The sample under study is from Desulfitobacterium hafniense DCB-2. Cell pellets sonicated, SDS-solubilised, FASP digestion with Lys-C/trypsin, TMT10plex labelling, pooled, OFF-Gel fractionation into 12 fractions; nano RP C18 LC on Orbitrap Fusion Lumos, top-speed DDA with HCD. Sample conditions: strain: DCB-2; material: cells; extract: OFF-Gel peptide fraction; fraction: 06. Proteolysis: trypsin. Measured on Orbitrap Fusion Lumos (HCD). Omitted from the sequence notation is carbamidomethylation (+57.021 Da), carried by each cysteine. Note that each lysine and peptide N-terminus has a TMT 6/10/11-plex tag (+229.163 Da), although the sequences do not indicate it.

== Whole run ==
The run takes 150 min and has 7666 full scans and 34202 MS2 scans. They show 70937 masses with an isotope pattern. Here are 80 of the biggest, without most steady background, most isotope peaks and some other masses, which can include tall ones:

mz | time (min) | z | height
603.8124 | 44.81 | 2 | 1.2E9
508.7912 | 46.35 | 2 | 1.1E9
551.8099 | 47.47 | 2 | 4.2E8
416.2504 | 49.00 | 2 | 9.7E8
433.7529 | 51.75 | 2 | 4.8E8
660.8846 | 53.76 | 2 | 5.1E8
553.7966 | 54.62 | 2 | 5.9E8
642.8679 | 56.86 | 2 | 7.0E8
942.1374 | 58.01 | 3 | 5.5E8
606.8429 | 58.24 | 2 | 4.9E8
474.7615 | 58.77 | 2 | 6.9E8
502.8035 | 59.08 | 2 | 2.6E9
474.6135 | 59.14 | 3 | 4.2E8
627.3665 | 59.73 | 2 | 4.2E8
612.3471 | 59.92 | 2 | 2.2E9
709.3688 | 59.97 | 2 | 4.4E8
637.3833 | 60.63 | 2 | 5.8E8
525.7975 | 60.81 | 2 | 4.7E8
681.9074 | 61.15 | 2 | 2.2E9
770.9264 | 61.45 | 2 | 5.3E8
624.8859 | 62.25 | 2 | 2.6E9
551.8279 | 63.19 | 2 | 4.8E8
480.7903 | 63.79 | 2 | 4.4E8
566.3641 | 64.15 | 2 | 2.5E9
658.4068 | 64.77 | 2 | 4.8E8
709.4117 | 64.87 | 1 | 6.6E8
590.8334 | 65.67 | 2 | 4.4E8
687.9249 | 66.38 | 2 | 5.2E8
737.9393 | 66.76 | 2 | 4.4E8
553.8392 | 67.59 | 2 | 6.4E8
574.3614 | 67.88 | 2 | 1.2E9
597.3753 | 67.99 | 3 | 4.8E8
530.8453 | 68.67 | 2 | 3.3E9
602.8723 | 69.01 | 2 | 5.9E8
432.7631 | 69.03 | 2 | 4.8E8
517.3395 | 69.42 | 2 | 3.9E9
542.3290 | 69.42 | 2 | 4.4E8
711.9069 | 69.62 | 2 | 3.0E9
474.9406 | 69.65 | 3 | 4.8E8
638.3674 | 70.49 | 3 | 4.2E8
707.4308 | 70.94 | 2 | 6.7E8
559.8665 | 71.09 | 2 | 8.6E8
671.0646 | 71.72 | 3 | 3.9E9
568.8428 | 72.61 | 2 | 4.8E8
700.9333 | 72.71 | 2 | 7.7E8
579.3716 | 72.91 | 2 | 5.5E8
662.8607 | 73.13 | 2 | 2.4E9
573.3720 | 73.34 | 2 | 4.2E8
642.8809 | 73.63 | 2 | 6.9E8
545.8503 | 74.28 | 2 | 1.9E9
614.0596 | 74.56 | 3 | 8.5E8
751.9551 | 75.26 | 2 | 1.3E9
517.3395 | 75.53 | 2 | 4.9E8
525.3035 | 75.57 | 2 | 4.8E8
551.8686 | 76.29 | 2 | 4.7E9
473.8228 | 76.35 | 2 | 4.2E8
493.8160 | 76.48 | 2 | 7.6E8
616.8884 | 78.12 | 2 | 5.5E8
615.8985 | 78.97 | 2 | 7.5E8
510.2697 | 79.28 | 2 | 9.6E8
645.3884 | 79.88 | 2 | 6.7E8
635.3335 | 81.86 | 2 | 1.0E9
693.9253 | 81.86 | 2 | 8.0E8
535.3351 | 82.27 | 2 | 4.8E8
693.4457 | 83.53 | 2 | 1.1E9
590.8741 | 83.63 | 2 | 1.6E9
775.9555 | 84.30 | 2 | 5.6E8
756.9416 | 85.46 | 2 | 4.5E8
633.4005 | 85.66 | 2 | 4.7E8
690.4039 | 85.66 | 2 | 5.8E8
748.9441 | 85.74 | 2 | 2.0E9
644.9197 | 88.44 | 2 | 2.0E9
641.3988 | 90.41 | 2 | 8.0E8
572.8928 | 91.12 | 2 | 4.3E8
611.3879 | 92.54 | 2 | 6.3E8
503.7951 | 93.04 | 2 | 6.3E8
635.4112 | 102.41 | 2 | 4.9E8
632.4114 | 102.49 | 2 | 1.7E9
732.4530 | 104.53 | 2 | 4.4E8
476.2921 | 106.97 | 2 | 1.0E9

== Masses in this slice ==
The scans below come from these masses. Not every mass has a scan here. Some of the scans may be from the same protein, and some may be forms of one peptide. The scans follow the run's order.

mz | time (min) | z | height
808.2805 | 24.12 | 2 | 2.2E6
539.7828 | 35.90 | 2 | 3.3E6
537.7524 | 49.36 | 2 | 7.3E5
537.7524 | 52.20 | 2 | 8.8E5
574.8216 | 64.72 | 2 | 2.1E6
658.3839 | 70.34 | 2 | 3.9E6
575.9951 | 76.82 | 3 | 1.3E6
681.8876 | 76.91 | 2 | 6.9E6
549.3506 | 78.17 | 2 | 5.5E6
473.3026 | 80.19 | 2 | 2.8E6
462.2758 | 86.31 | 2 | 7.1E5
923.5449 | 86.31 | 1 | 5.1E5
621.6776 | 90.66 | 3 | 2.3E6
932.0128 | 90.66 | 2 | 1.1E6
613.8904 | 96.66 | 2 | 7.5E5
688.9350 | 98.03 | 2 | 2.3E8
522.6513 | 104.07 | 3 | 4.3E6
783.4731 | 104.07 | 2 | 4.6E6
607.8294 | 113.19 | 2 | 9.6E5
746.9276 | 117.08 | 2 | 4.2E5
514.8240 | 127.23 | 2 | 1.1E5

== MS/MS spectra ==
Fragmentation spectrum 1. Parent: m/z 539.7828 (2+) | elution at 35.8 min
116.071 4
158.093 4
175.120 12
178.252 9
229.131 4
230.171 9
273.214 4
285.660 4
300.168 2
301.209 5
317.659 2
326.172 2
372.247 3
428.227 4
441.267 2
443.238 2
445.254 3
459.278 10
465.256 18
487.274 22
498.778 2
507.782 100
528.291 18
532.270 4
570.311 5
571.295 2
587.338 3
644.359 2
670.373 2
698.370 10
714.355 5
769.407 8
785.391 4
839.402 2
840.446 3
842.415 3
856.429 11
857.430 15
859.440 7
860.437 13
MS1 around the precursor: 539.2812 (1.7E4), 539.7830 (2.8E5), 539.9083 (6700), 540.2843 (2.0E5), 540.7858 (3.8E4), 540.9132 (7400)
Top candidate: AADM[Oxidation]QAAR
Estimated probability: 99%
Close rivals: none found
From: DUF1156 domain-containing protein (Dhaf_0638, B8FV57)
Annotated peaks:
* 175.12 = y1
* 445.25 = y4
* 301.21 = b1
* 372.25 = b2
* 487.27 = b3
* 158.09 = y1-NH3
* 229.13 = y2-NH3
* 300.17 = y3-NH3
* 428.23 = y4-NH3
* 528.29 = y5-CH4SO
* 714.36 = y7-CH4SO
* 570.31 = b4-CH4SO
* 698.37 = b5-CH4SO
* 769.41 = b6-CH4SO
* 840.45 = b7-CH4SO
* 273.21 = a1
* 459.28 = a3
* 507.78 = precursor-CH4SO²⁺
* 230.17 = tag ion

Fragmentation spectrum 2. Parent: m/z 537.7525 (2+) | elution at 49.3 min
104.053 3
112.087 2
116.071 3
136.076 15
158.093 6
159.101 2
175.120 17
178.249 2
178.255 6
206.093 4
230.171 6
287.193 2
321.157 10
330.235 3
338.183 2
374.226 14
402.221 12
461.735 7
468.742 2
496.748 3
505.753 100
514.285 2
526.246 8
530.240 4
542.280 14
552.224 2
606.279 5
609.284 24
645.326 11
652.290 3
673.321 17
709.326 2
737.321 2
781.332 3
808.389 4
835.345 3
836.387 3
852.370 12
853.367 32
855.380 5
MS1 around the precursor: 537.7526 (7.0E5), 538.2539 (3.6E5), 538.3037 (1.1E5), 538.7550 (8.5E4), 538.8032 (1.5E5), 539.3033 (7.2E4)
Top candidate: GDM[Oxidation]GMYR
Estimated probability: 99%
Close rivals: none found
From: Trigger factor 1 (tig1, Q24SJ8)
Annotated peaks:
* 175.12 = y1
* 338.18 = y2
* 526.25 = y4
* 287.19 = b1
* 402.22 = b2
* 606.28 = b4
* 737.32 = b5
* 158.09 = y1-NH3
* 321.16 = y2-NH3
* 609.28 = y5-CH4SO
* 542.28 = b4-CH4SO
* 673.32 = b5-CH4SO
* 836.39 = b6-CH4SO
* 374.23 = a2
* 709.33 = a5
* 505.75 = precursor-CH4SO²⁺
* 104.05 = imm(M)
* 112.09 = imm(R-NH3)
* 136.08 = imm(Y)
* 230.17 = tag ion

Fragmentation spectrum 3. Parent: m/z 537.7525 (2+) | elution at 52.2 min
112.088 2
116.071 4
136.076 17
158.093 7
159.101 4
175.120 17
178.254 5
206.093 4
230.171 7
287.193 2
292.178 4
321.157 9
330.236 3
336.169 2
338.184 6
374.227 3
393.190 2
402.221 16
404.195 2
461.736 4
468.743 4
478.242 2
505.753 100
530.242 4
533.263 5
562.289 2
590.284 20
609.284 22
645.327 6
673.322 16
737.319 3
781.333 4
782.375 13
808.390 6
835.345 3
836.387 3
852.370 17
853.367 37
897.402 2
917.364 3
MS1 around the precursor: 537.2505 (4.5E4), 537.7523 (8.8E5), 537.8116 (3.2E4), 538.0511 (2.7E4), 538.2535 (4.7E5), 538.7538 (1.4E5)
Same precursor as scan 2, but 3 min later. A modification may sit on another residue here, which would move the fragments between the two sites. Recurring here: scan 2's b1, b2, b5, y1 and y2.
Top candidate: GDMGM[Oxidation]YR
Estimated probability: 99%
Close rivals: none found
From: Trigger factor 1 (tig1, Q24SJ8)
Annotated peaks:
* 175.12 = y1
* 338.18 = y2
* 287.19 = b1
* 402.22 = b2
* 533.26 = b3
* 590.28 = b4
* 737.32 = b5
* 158.09 = y1-NH3
* 321.16 = y2-NH3
* 478.24 = y4-CH4SO
* 609.28 = y5-CH4SO
* 673.32 = b5-CH4SO
* 836.39 = b6-CH4SO
* 374.23 = a2
* 562.29 = a4
* 505.75 = precursor-CH4SO²⁺
* 112.09 = imm(R-NH3)
* 136.08 = imm(Y)
* 230.17 = tag ion

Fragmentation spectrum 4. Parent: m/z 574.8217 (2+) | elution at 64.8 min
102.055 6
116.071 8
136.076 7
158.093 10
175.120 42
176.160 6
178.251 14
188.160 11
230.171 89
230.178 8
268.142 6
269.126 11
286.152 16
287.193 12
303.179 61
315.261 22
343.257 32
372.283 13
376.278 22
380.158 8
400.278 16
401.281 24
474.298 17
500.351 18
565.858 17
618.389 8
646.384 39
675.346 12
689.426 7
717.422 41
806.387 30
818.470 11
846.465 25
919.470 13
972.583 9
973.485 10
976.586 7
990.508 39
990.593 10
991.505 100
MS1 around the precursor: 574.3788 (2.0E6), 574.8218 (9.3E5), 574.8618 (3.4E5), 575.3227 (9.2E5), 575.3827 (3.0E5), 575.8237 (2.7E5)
Top candidate: LMTAAEQR
Estimated probability: 99%
Close rivals: none found
From: Trigger factor 1 (tig1, Q24SJ8)
Annotated peaks:
* 175.12 = y1
* 303.18 = y2
* 675.35 = y6
* 806.39 = y7
* 343.26 = b1
* 474.30 = b2
* 646.38 = b4
* 717.42 = b5
* 846.47 = b6
* 158.09 = y1-NH3
* 286.15 = y2-NH3
* 315.26 = a1
* 618.39 = a4
* 689.43 = a5
* 818.47 = a6
* 102.06 = imm(E)
* 230.17 = tag ion

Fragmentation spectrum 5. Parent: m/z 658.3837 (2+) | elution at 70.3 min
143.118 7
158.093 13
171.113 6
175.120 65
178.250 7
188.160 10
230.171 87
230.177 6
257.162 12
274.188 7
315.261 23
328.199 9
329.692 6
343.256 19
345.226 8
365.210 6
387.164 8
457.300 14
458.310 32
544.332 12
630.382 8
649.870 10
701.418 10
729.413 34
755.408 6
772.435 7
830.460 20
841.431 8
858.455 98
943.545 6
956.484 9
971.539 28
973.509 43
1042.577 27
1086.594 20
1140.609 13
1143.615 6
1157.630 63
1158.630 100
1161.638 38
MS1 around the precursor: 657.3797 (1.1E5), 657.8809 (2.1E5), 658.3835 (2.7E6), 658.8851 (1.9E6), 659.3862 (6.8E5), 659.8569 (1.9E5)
Top candidate: LNSNAEIAVR
Estimated probability: 99%
Close rivals: none found
From: 4Fe-4S ferredoxin iron-sulfur binding domain protein (Dhaf_1983, B8FRA8)
Annotated peaks:
* 175.12 = y1
* 274.19 = y2
* 345.23 = y3
* 458.31 = y4
* 772.44 = y7
* 973.51 = y9
* 343.26 = b1
* 457.30 = b2
* 544.33 = b3
* 729.41 = b5
* 858.46 = b6
* 971.54 = b7
* 1042.58 = b8
* 158.09 = y1-NH3
* 257.16 = y2-NH3
* 328.20 = y3-NH3
* 755.41 = y7-NH3
* 956.48 = y9-NH3
* 841.43 = b6-NH3
* 315.26 = a1
* 701.42 = a5
* 830.46 = a6
* 943.55 = a7
* 649.87 = precursor-NH3²⁺
* 143.12 = internal-AV-CO
* 171.11 = internal-AV
* 387.16 = internal-NSNA
* 230.17 = tag ion

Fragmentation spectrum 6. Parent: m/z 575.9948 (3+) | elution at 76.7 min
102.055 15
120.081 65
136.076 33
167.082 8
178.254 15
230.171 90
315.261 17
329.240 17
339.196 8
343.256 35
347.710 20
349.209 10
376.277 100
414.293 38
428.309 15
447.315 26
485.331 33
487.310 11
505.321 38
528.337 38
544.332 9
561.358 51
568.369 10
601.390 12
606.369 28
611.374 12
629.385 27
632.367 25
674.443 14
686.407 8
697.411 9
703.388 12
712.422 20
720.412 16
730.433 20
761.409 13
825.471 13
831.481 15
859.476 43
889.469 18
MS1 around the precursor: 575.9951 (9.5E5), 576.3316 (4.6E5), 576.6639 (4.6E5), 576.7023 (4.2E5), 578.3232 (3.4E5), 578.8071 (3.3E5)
Top candidate: VVGM[Oxidation]EQYINAK
Estimated probability: 99%
Close rivals: none found
From: ABC transporter related (Dhaf_2298, B8FT95)
Annotated peaks:
* 376.28 = y1
* 447.32 = y2
* 561.36 = y3
* 674.44 = y4
* 329.24 = b1
* 428.31 = b2
* 485.33 = b3
* 632.37 = b4
* 761.41 = b5
* 889.47 = b6
* 544.33 = y3-NH3
* 568.37 = b4-CH4SO
* 697.41 = b5-CH4SO
* 825.47 = b6-CH4SO
* 102.06 = imm(E)
* 136.08 = imm(Y)
* 230.17 = tag ion

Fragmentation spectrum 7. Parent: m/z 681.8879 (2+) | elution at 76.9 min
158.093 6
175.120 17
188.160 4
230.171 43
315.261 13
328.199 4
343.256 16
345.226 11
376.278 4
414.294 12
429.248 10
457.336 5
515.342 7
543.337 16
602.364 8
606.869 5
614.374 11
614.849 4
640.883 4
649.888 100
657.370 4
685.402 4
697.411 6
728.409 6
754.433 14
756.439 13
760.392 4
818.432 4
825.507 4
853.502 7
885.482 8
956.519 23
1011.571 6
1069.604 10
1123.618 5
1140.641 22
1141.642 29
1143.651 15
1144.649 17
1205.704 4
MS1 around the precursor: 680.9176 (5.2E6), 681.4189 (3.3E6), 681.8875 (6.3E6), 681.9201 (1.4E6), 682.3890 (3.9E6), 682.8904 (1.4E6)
Top candidate: LAEAM[Oxidation]GVTGLR
Estimated probability: 99%
Close rivals: none found
From: Acetolactate synthase (Dhaf_3617, B8FQU7)
Annotated peaks:
* 175.12 = y1
* 345.23 = y3
* 602.36 = y6
* 343.26 = b1
* 414.29 = b2
* 543.34 = b3
* 614.37 = b4
* 818.43 = b6
* 158.09 = y1-NH3
* 328.20 = y3-NH3
* 429.25 = y4-NH3
* 685.40 = y7-CH4SO
* 756.44 = y8-CH4SO
* 885.48 = y9-CH4SO
* 956.52 = y10-CH4SO
* 697.41 = b5-CH4SO
* 754.43 = b6-CH4SO
* 853.50 = b7-CH4SO
* 1011.57 = b9-CH4SO
* 315.26 = a1
* 515.34 = a3
* 649.89 = precursor-CH4SO²⁺
* 230.17 = tag ion

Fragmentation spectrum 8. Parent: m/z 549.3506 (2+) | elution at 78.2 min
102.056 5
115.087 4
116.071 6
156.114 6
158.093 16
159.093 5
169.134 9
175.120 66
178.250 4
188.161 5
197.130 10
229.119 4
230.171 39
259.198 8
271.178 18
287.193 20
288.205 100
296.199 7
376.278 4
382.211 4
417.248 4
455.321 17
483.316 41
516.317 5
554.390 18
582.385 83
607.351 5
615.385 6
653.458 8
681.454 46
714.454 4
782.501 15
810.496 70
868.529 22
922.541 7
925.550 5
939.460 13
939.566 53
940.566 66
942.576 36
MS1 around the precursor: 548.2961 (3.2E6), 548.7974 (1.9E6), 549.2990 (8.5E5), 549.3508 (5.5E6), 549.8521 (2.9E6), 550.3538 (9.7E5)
Top candidate: GPVVVEIR
Estimated probability: 99%
Close rivals: none found
From: Acetolactate synthase (Dhaf_3617, B8FQU7)
Annotated peaks:
* 175.12 = y1
* 288.21 = y2
* 417.25 = y3
* 516.32 = y4
* 615.39 = y5
* 714.45 = y6
* 287.19 = b1
* 483.32 = b3
* 582.39 = b4
* 681.45 = b5
* 810.50 = b6
* 158.09 = y1-NH3
* 271.18 = y2-NH3
* 259.20 = a1
* 455.32 = a3
* 554.39 = a4
* 653.46 = a5
* 782.50 = a6
* 169.13 = internal-PV-CO
* 197.13 = internal-PV
* 229.12 = internal-VE
* 296.20 = internal-PVV
* 102.06 = imm(E)
* 230.17 = tag ion

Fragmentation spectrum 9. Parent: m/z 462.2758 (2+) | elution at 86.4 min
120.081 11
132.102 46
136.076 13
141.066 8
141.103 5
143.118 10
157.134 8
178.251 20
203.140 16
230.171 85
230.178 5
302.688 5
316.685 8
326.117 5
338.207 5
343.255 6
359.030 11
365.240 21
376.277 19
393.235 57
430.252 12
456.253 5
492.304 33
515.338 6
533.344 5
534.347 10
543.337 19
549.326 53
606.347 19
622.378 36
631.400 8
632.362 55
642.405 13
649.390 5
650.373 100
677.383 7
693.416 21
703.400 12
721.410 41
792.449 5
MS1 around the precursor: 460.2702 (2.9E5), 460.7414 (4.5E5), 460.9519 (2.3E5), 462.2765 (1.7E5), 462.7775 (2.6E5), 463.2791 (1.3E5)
Top candidate: YVGTAAL
Estimated probability: 99%
Close rivals: none found
From: Trigger factor 1 (tig1, Q24SJ8)
Annotated peaks:
* 132.10 = y1
* 203.14 = y2
* 393.24 = b1
* 492.30 = b2
* 549.33 = b3
* 650.37 = b4
* 721.41 = b5
* 792.45 = b6
* 632.36 = b4-H2O
* 703.40 = b5-H2O
* 365.24 = a1
* 622.38 = a4
* 693.42 = a5
* 136.08 = imm(Y)
* 230.17 = tag ion

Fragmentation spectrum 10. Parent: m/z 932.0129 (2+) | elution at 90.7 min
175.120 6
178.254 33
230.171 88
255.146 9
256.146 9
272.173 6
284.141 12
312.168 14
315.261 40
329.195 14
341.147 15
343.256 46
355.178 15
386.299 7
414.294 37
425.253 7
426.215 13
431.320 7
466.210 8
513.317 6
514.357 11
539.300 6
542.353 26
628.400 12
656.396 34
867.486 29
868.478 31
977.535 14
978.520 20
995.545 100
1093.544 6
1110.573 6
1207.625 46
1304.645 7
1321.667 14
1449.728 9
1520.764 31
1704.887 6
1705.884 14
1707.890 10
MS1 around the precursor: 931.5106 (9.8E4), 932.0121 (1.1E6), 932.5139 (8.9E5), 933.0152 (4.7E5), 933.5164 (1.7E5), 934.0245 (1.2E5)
Top candidate: IAQNPDQPWAAIGPR
Estimated probability: 99%
Close rivals: none found
From: Prephenate dehydratase (pheA, B8G013)
Annotated peaks:
* 175.12 = y1
* 272.17 = y2
* 329.20 = y3
* 513.32 = y5
* 867.49 = y8
* 995.55 = y9
* 1110.57 = y10
* 1207.63 = y11
* 1321.67 = y12
* 1449.73 = y13
* 1520.76 = y14
* 343.26 = b1
* 414.29 = b2
* 542.35 = b3
* 656.40 = b4
* 868.48 = b6
* 255.15 = y2-NH3
* 312.17 = y3-NH3
* 425.25 = y4-NH3
* 1093.54 = y10-NH3
* 1304.65 = y12-NH3
* 978.52 = b7-H2O
* 315.26 = a1
* 386.30 = a2
* 514.36 = a3
* 628.40 = a4
* 256.15 = internal-PW-CO
* 284.14 = internal-PW
* 341.15 = internal-PDQ
* 355.18 = internal-PWA
* 426.22 = internal-PWAA
* 539.30 = internal-PWAAI
* 230.17 = tag ion

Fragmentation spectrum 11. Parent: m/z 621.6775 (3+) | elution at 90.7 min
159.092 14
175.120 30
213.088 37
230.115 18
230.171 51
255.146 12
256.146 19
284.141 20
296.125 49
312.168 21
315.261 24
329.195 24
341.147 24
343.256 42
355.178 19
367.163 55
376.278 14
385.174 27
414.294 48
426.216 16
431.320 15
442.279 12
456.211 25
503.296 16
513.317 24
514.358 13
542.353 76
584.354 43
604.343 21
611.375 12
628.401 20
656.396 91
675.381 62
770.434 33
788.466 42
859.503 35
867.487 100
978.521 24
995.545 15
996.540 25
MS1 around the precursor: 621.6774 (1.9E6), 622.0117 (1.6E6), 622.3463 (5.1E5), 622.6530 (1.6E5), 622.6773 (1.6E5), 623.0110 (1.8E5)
The same neutral mass as scan 10, at another charge and at about the same time. The peaks in common include that scan's b2, b3, b4, y1, y3, y5, y8 and y9.
Top candidate: IAQNPDQPWAAIGPR
Estimated probability: 99%
Close rivals: none found
From: Prephenate dehydratase (pheA, B8G013)
Annotated peaks:
* 175.12 = y1
* 329.20 = y3
* 442.28 = y4
* 513.32 = y5
* 584.35 = y6
* 770.43 = y7
* 867.49 = y8
* 995.55 = y9
* 343.26 = b1
* 414.29 = b2
* 542.35 = b3
* 656.40 = b4
* 996.54 = b7
* 255.15 = y2-NH3
* 312.17 = y3-NH3
* 978.52 = b7-H2O
* 315.26 = a1
* 514.36 = a3
* 628.40 = a4
* 213.09 = internal-PD
* 256.15 = internal-PW-CO
* 284.14 = internal-PW
* 341.15 = internal-PDQ
* 355.18 = internal-PWA
* 426.22 = internal-PWAA
* 159.09 = imm(W)
* 230.17 = tag ion

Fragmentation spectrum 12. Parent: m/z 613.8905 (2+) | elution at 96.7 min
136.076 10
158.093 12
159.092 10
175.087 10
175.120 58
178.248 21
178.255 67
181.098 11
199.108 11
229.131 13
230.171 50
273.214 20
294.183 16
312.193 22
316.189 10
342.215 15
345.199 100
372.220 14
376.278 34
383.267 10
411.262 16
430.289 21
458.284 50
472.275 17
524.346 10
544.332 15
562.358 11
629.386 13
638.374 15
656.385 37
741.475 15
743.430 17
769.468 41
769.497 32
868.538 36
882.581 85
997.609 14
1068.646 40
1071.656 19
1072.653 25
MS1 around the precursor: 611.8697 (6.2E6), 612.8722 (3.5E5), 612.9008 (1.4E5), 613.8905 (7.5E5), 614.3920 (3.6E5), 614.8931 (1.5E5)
Top candidate: DIPTLVLAR
Estimated probability: 99%
Close rivals: none found
From: Transcriptional regulator, TetR family (Dhaf_1118, B8FZV4)
Annotated peaks:
* 175.12 = y1
* 769.50 = y7
* 882.58 = y8
* 345.20 = b1
* 458.28 = b2
* 656.39 = b4
* 769.47 = b5
* 868.54 = b6
* 158.09 = y1-NH3
* 229.13 = y2-NH3
* 342.22 = y3-NH3
* 638.37 = b4-H2O
* 430.29 = a2
* 741.48 = a5
* 181.10 = internal-PT-H2O
* 199.11 = internal-PT
* 294.18 = internal-IPT-H2O
* 312.19 = internal-IPT
* 411.26 = internal-PTLV
* 524.35 = internal-PTLVL
* 230.17 = tag ion

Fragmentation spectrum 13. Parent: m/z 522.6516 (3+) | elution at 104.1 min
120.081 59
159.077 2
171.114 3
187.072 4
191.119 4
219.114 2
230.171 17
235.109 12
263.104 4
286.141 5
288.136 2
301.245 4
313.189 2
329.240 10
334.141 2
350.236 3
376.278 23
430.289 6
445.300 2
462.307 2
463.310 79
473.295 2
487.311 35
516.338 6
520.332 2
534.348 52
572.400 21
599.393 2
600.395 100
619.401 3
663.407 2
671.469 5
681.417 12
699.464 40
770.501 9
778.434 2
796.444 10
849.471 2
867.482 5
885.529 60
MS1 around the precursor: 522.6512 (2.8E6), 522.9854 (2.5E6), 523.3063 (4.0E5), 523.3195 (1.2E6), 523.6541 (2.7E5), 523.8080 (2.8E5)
Top candidate: VTGLVADFASK
Estimated probability: 99%
Close rivals: none found
From: Acetolactate synthase (Dhaf_3617, B8FQU7)
Annotated peaks:
* 376.28 = y1
* 463.31 = y2
* 534.35 = y3
* 681.42 = y4
* 796.44 = y5
* 867.48 = y6
* 329.24 = b1
* 430.29 = b2
* 487.31 = b3
* 600.40 = b4
* 699.46 = b5
* 770.50 = b6
* 885.53 = b7
* 445.30 = y2-H2O
* 516.34 = y3-H2O
* 663.41 = y4-H2O
* 778.43 = y5-H2O
* 849.47 = y6-H2O
* 301.25 = a1
* 572.40 = a4
* 671.47 = a5
* 159.08 = internal-TG
* 171.11 = internal-GL
* 187.07 = internal-AD
* 191.12 = internal-FA-CO
* 219.11 = internal-FA
* 235.11 = internal-DF-CO
* 263.10 = internal-DF
* 286.14 = internal-VAD
* 334.14 = internal-ADF
* 120.08 = imm(F)
* 230.17 = tag ion

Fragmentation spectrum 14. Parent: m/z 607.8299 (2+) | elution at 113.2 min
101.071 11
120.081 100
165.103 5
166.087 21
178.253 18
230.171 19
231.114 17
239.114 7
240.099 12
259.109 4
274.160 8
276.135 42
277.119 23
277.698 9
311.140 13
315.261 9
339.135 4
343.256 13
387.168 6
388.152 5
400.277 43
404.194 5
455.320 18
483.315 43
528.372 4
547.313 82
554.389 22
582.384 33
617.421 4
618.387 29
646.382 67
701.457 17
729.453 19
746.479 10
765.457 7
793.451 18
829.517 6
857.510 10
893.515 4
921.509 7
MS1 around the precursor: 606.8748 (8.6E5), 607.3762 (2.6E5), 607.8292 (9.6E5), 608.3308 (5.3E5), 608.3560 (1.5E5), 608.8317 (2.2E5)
Top candidate: LGM[Oxidation]VFQQF
Estimated probability: 99%
Close rivals: none found
From: ABC transporter related (Dhaf_2298, B8FT95)
Annotated peaks:
* 166.09 = y1
* 343.26 = b1
* 400.28 = b2
* 547.31 = b3
* 646.38 = b4
* 793.45 = b5
* 921.51 = b6
* 276.14 = y2-H2O
* 277.12 = y2-NH3
* 404.19 = y3-H2O
* 483.32 = b3-CH4SO
* 582.38 = b4-CH4SO
* 729.45 = b5-CH4SO
* 857.51 = b6-CH4SO
* 315.26 = a1
* 618.39 = a4
* 765.46 = a5
* 893.52 = a6
* 101.07 = imm(Q)
* 120.08 = imm(F)
* 230.17 = tag ion

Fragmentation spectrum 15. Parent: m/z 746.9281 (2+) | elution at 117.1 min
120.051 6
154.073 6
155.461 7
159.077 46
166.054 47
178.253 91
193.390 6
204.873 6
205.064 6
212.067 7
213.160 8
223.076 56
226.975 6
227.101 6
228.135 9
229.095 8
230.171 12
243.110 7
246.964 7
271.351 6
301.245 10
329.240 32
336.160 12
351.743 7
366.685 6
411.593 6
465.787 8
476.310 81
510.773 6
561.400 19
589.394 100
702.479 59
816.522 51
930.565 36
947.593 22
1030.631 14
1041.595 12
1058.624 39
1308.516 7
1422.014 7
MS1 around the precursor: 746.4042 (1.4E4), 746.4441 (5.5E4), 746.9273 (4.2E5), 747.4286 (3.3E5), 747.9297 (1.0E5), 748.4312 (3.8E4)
Top candidate: VFILNNQVLGM[Oxidation]
Estimated probability: 99%
Close rivals: none found
From: Acetolactate synthase (Dhaf_3617, B8FQU7)
Annotated peaks:
* 166.05 = y1
* 223.08 = y2
* 336.16 = y3
* 329.24 = b1
* 476.31 = b2
* 589.39 = b3
* 702.48 = b4
* 816.52 = b5
* 930.57 = b6
* 1058.62 = b7
* 159.08 = y2-CH4SO
* 205.06 = y2-H2O
* 1041.60 = b7-NH3
* 301.25 = a1
* 561.40 = a3
* 1030.63 = a7
* 213.16 = internal-VL
* 228.14 = internal-LN
* 229.10 = internal-NN
* 243.11 = internal-NQ
* 230.17 = tag ion

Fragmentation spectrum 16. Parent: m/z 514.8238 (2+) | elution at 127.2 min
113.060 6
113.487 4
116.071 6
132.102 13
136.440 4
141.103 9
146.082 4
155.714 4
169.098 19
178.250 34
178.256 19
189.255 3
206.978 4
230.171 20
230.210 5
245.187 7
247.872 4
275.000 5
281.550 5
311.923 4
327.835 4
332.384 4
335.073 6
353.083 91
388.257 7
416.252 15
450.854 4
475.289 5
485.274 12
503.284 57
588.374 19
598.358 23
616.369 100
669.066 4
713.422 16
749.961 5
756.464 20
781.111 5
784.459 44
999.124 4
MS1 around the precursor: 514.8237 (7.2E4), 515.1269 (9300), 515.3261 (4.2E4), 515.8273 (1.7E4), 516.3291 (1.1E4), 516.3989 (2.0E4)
Top candidate: WSIPALL
Estimated probability: 75%
Close rivals: WSIPALI [20%]
From: Acetolactate synthase (Dhaf_3617, B8FQU7)
Annotated peaks, taking the likeliest candidate:
* 132.10 = y1
* 245.19 = y2
* 416.25 = b1
* 503.28 = b2
* 616.37 = b3
* 713.42 = b4
* 784.46 = b5
* 485.27 = b2-H2O
* 598.36 = b3-H2O
* 388.26 = a1
* 475.29 = a2
* 588.37 = a3
* 756.46 = a5
* 141.10 = internal-PA-CO
* 169.10 = internal-PA
* 230.17 = tag ion

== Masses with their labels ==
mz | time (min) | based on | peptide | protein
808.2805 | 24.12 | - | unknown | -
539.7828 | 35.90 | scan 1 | AADM[Oxidation]QAAR | DUF1156 domain-containing protein (B8FV57)
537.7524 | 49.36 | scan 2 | GDM[Oxidation]GMYR | tig1
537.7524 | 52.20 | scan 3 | GDMGM[Oxidation]YR | tig1
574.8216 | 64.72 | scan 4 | LMTAAEQR | tig1
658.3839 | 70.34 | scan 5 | LNSNAEIAVR | 4Fe-4S ferredoxin iron-sulfur binding domain protein (B8FRA8)
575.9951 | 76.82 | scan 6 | VVGM[Oxidation]EQYINAK | ABC transporter related (B8FT95)
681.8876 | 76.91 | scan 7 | LAEAM[Oxidation]GVTGLR | Acetolactate synthase (B8FQU7)
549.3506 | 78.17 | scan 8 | GPVVVEIR | Acetolactate synthase (B8FQU7)
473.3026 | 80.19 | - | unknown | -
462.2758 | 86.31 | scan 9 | YVGTAAL | tig1
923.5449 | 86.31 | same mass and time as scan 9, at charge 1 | YVGTAAL | tig1
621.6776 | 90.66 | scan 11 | IAQNPDQPWAAIGPR | pheA
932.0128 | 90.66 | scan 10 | IAQNPDQPWAAIGPR | pheA
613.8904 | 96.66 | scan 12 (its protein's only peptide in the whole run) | DIPTLVLAR | Transcriptional regulator, TetR family (B8FZV4) (rests on one peptide)
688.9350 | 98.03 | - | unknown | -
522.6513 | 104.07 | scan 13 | VTGLVADFASK | Acetolactate synthase (B8FQU7)
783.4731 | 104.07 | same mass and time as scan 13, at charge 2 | VTGLVADFASK | Acetolactate synthase (B8FQU7)
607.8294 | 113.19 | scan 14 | LGM[Oxidation]VFQQF | ABC transporter related (B8FT95)
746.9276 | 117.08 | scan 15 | VFILNNQVLGM[Oxidation] | Acetolactate synthase (B8FQU7)
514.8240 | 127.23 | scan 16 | WSIPALL (I or L uncertain) | Acetolactate synthase (B8FQU7)

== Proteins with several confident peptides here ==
- Scans 2, 3, 4 and 9: 3 peptides of Trigger factor 1 (tig1, Q24SJ8). These scans cover residues 57-63, 275-282 and 404-410 of its 426 residues.
- Scans 6 and 14: 2 peptides of ABC transporter related (Dhaf_2298, B8FT95). These scans cover residues 82-89 and 126-136 of its 247 residues.
- Scans 7, 8, 13, 15 and 16: 5 peptides of Acetolactate synthase (Dhaf_3617, B8FQU7). These scans cover residues 283-293, 322-328, 466-476, 503-513 and 532-539 of its 563 residues.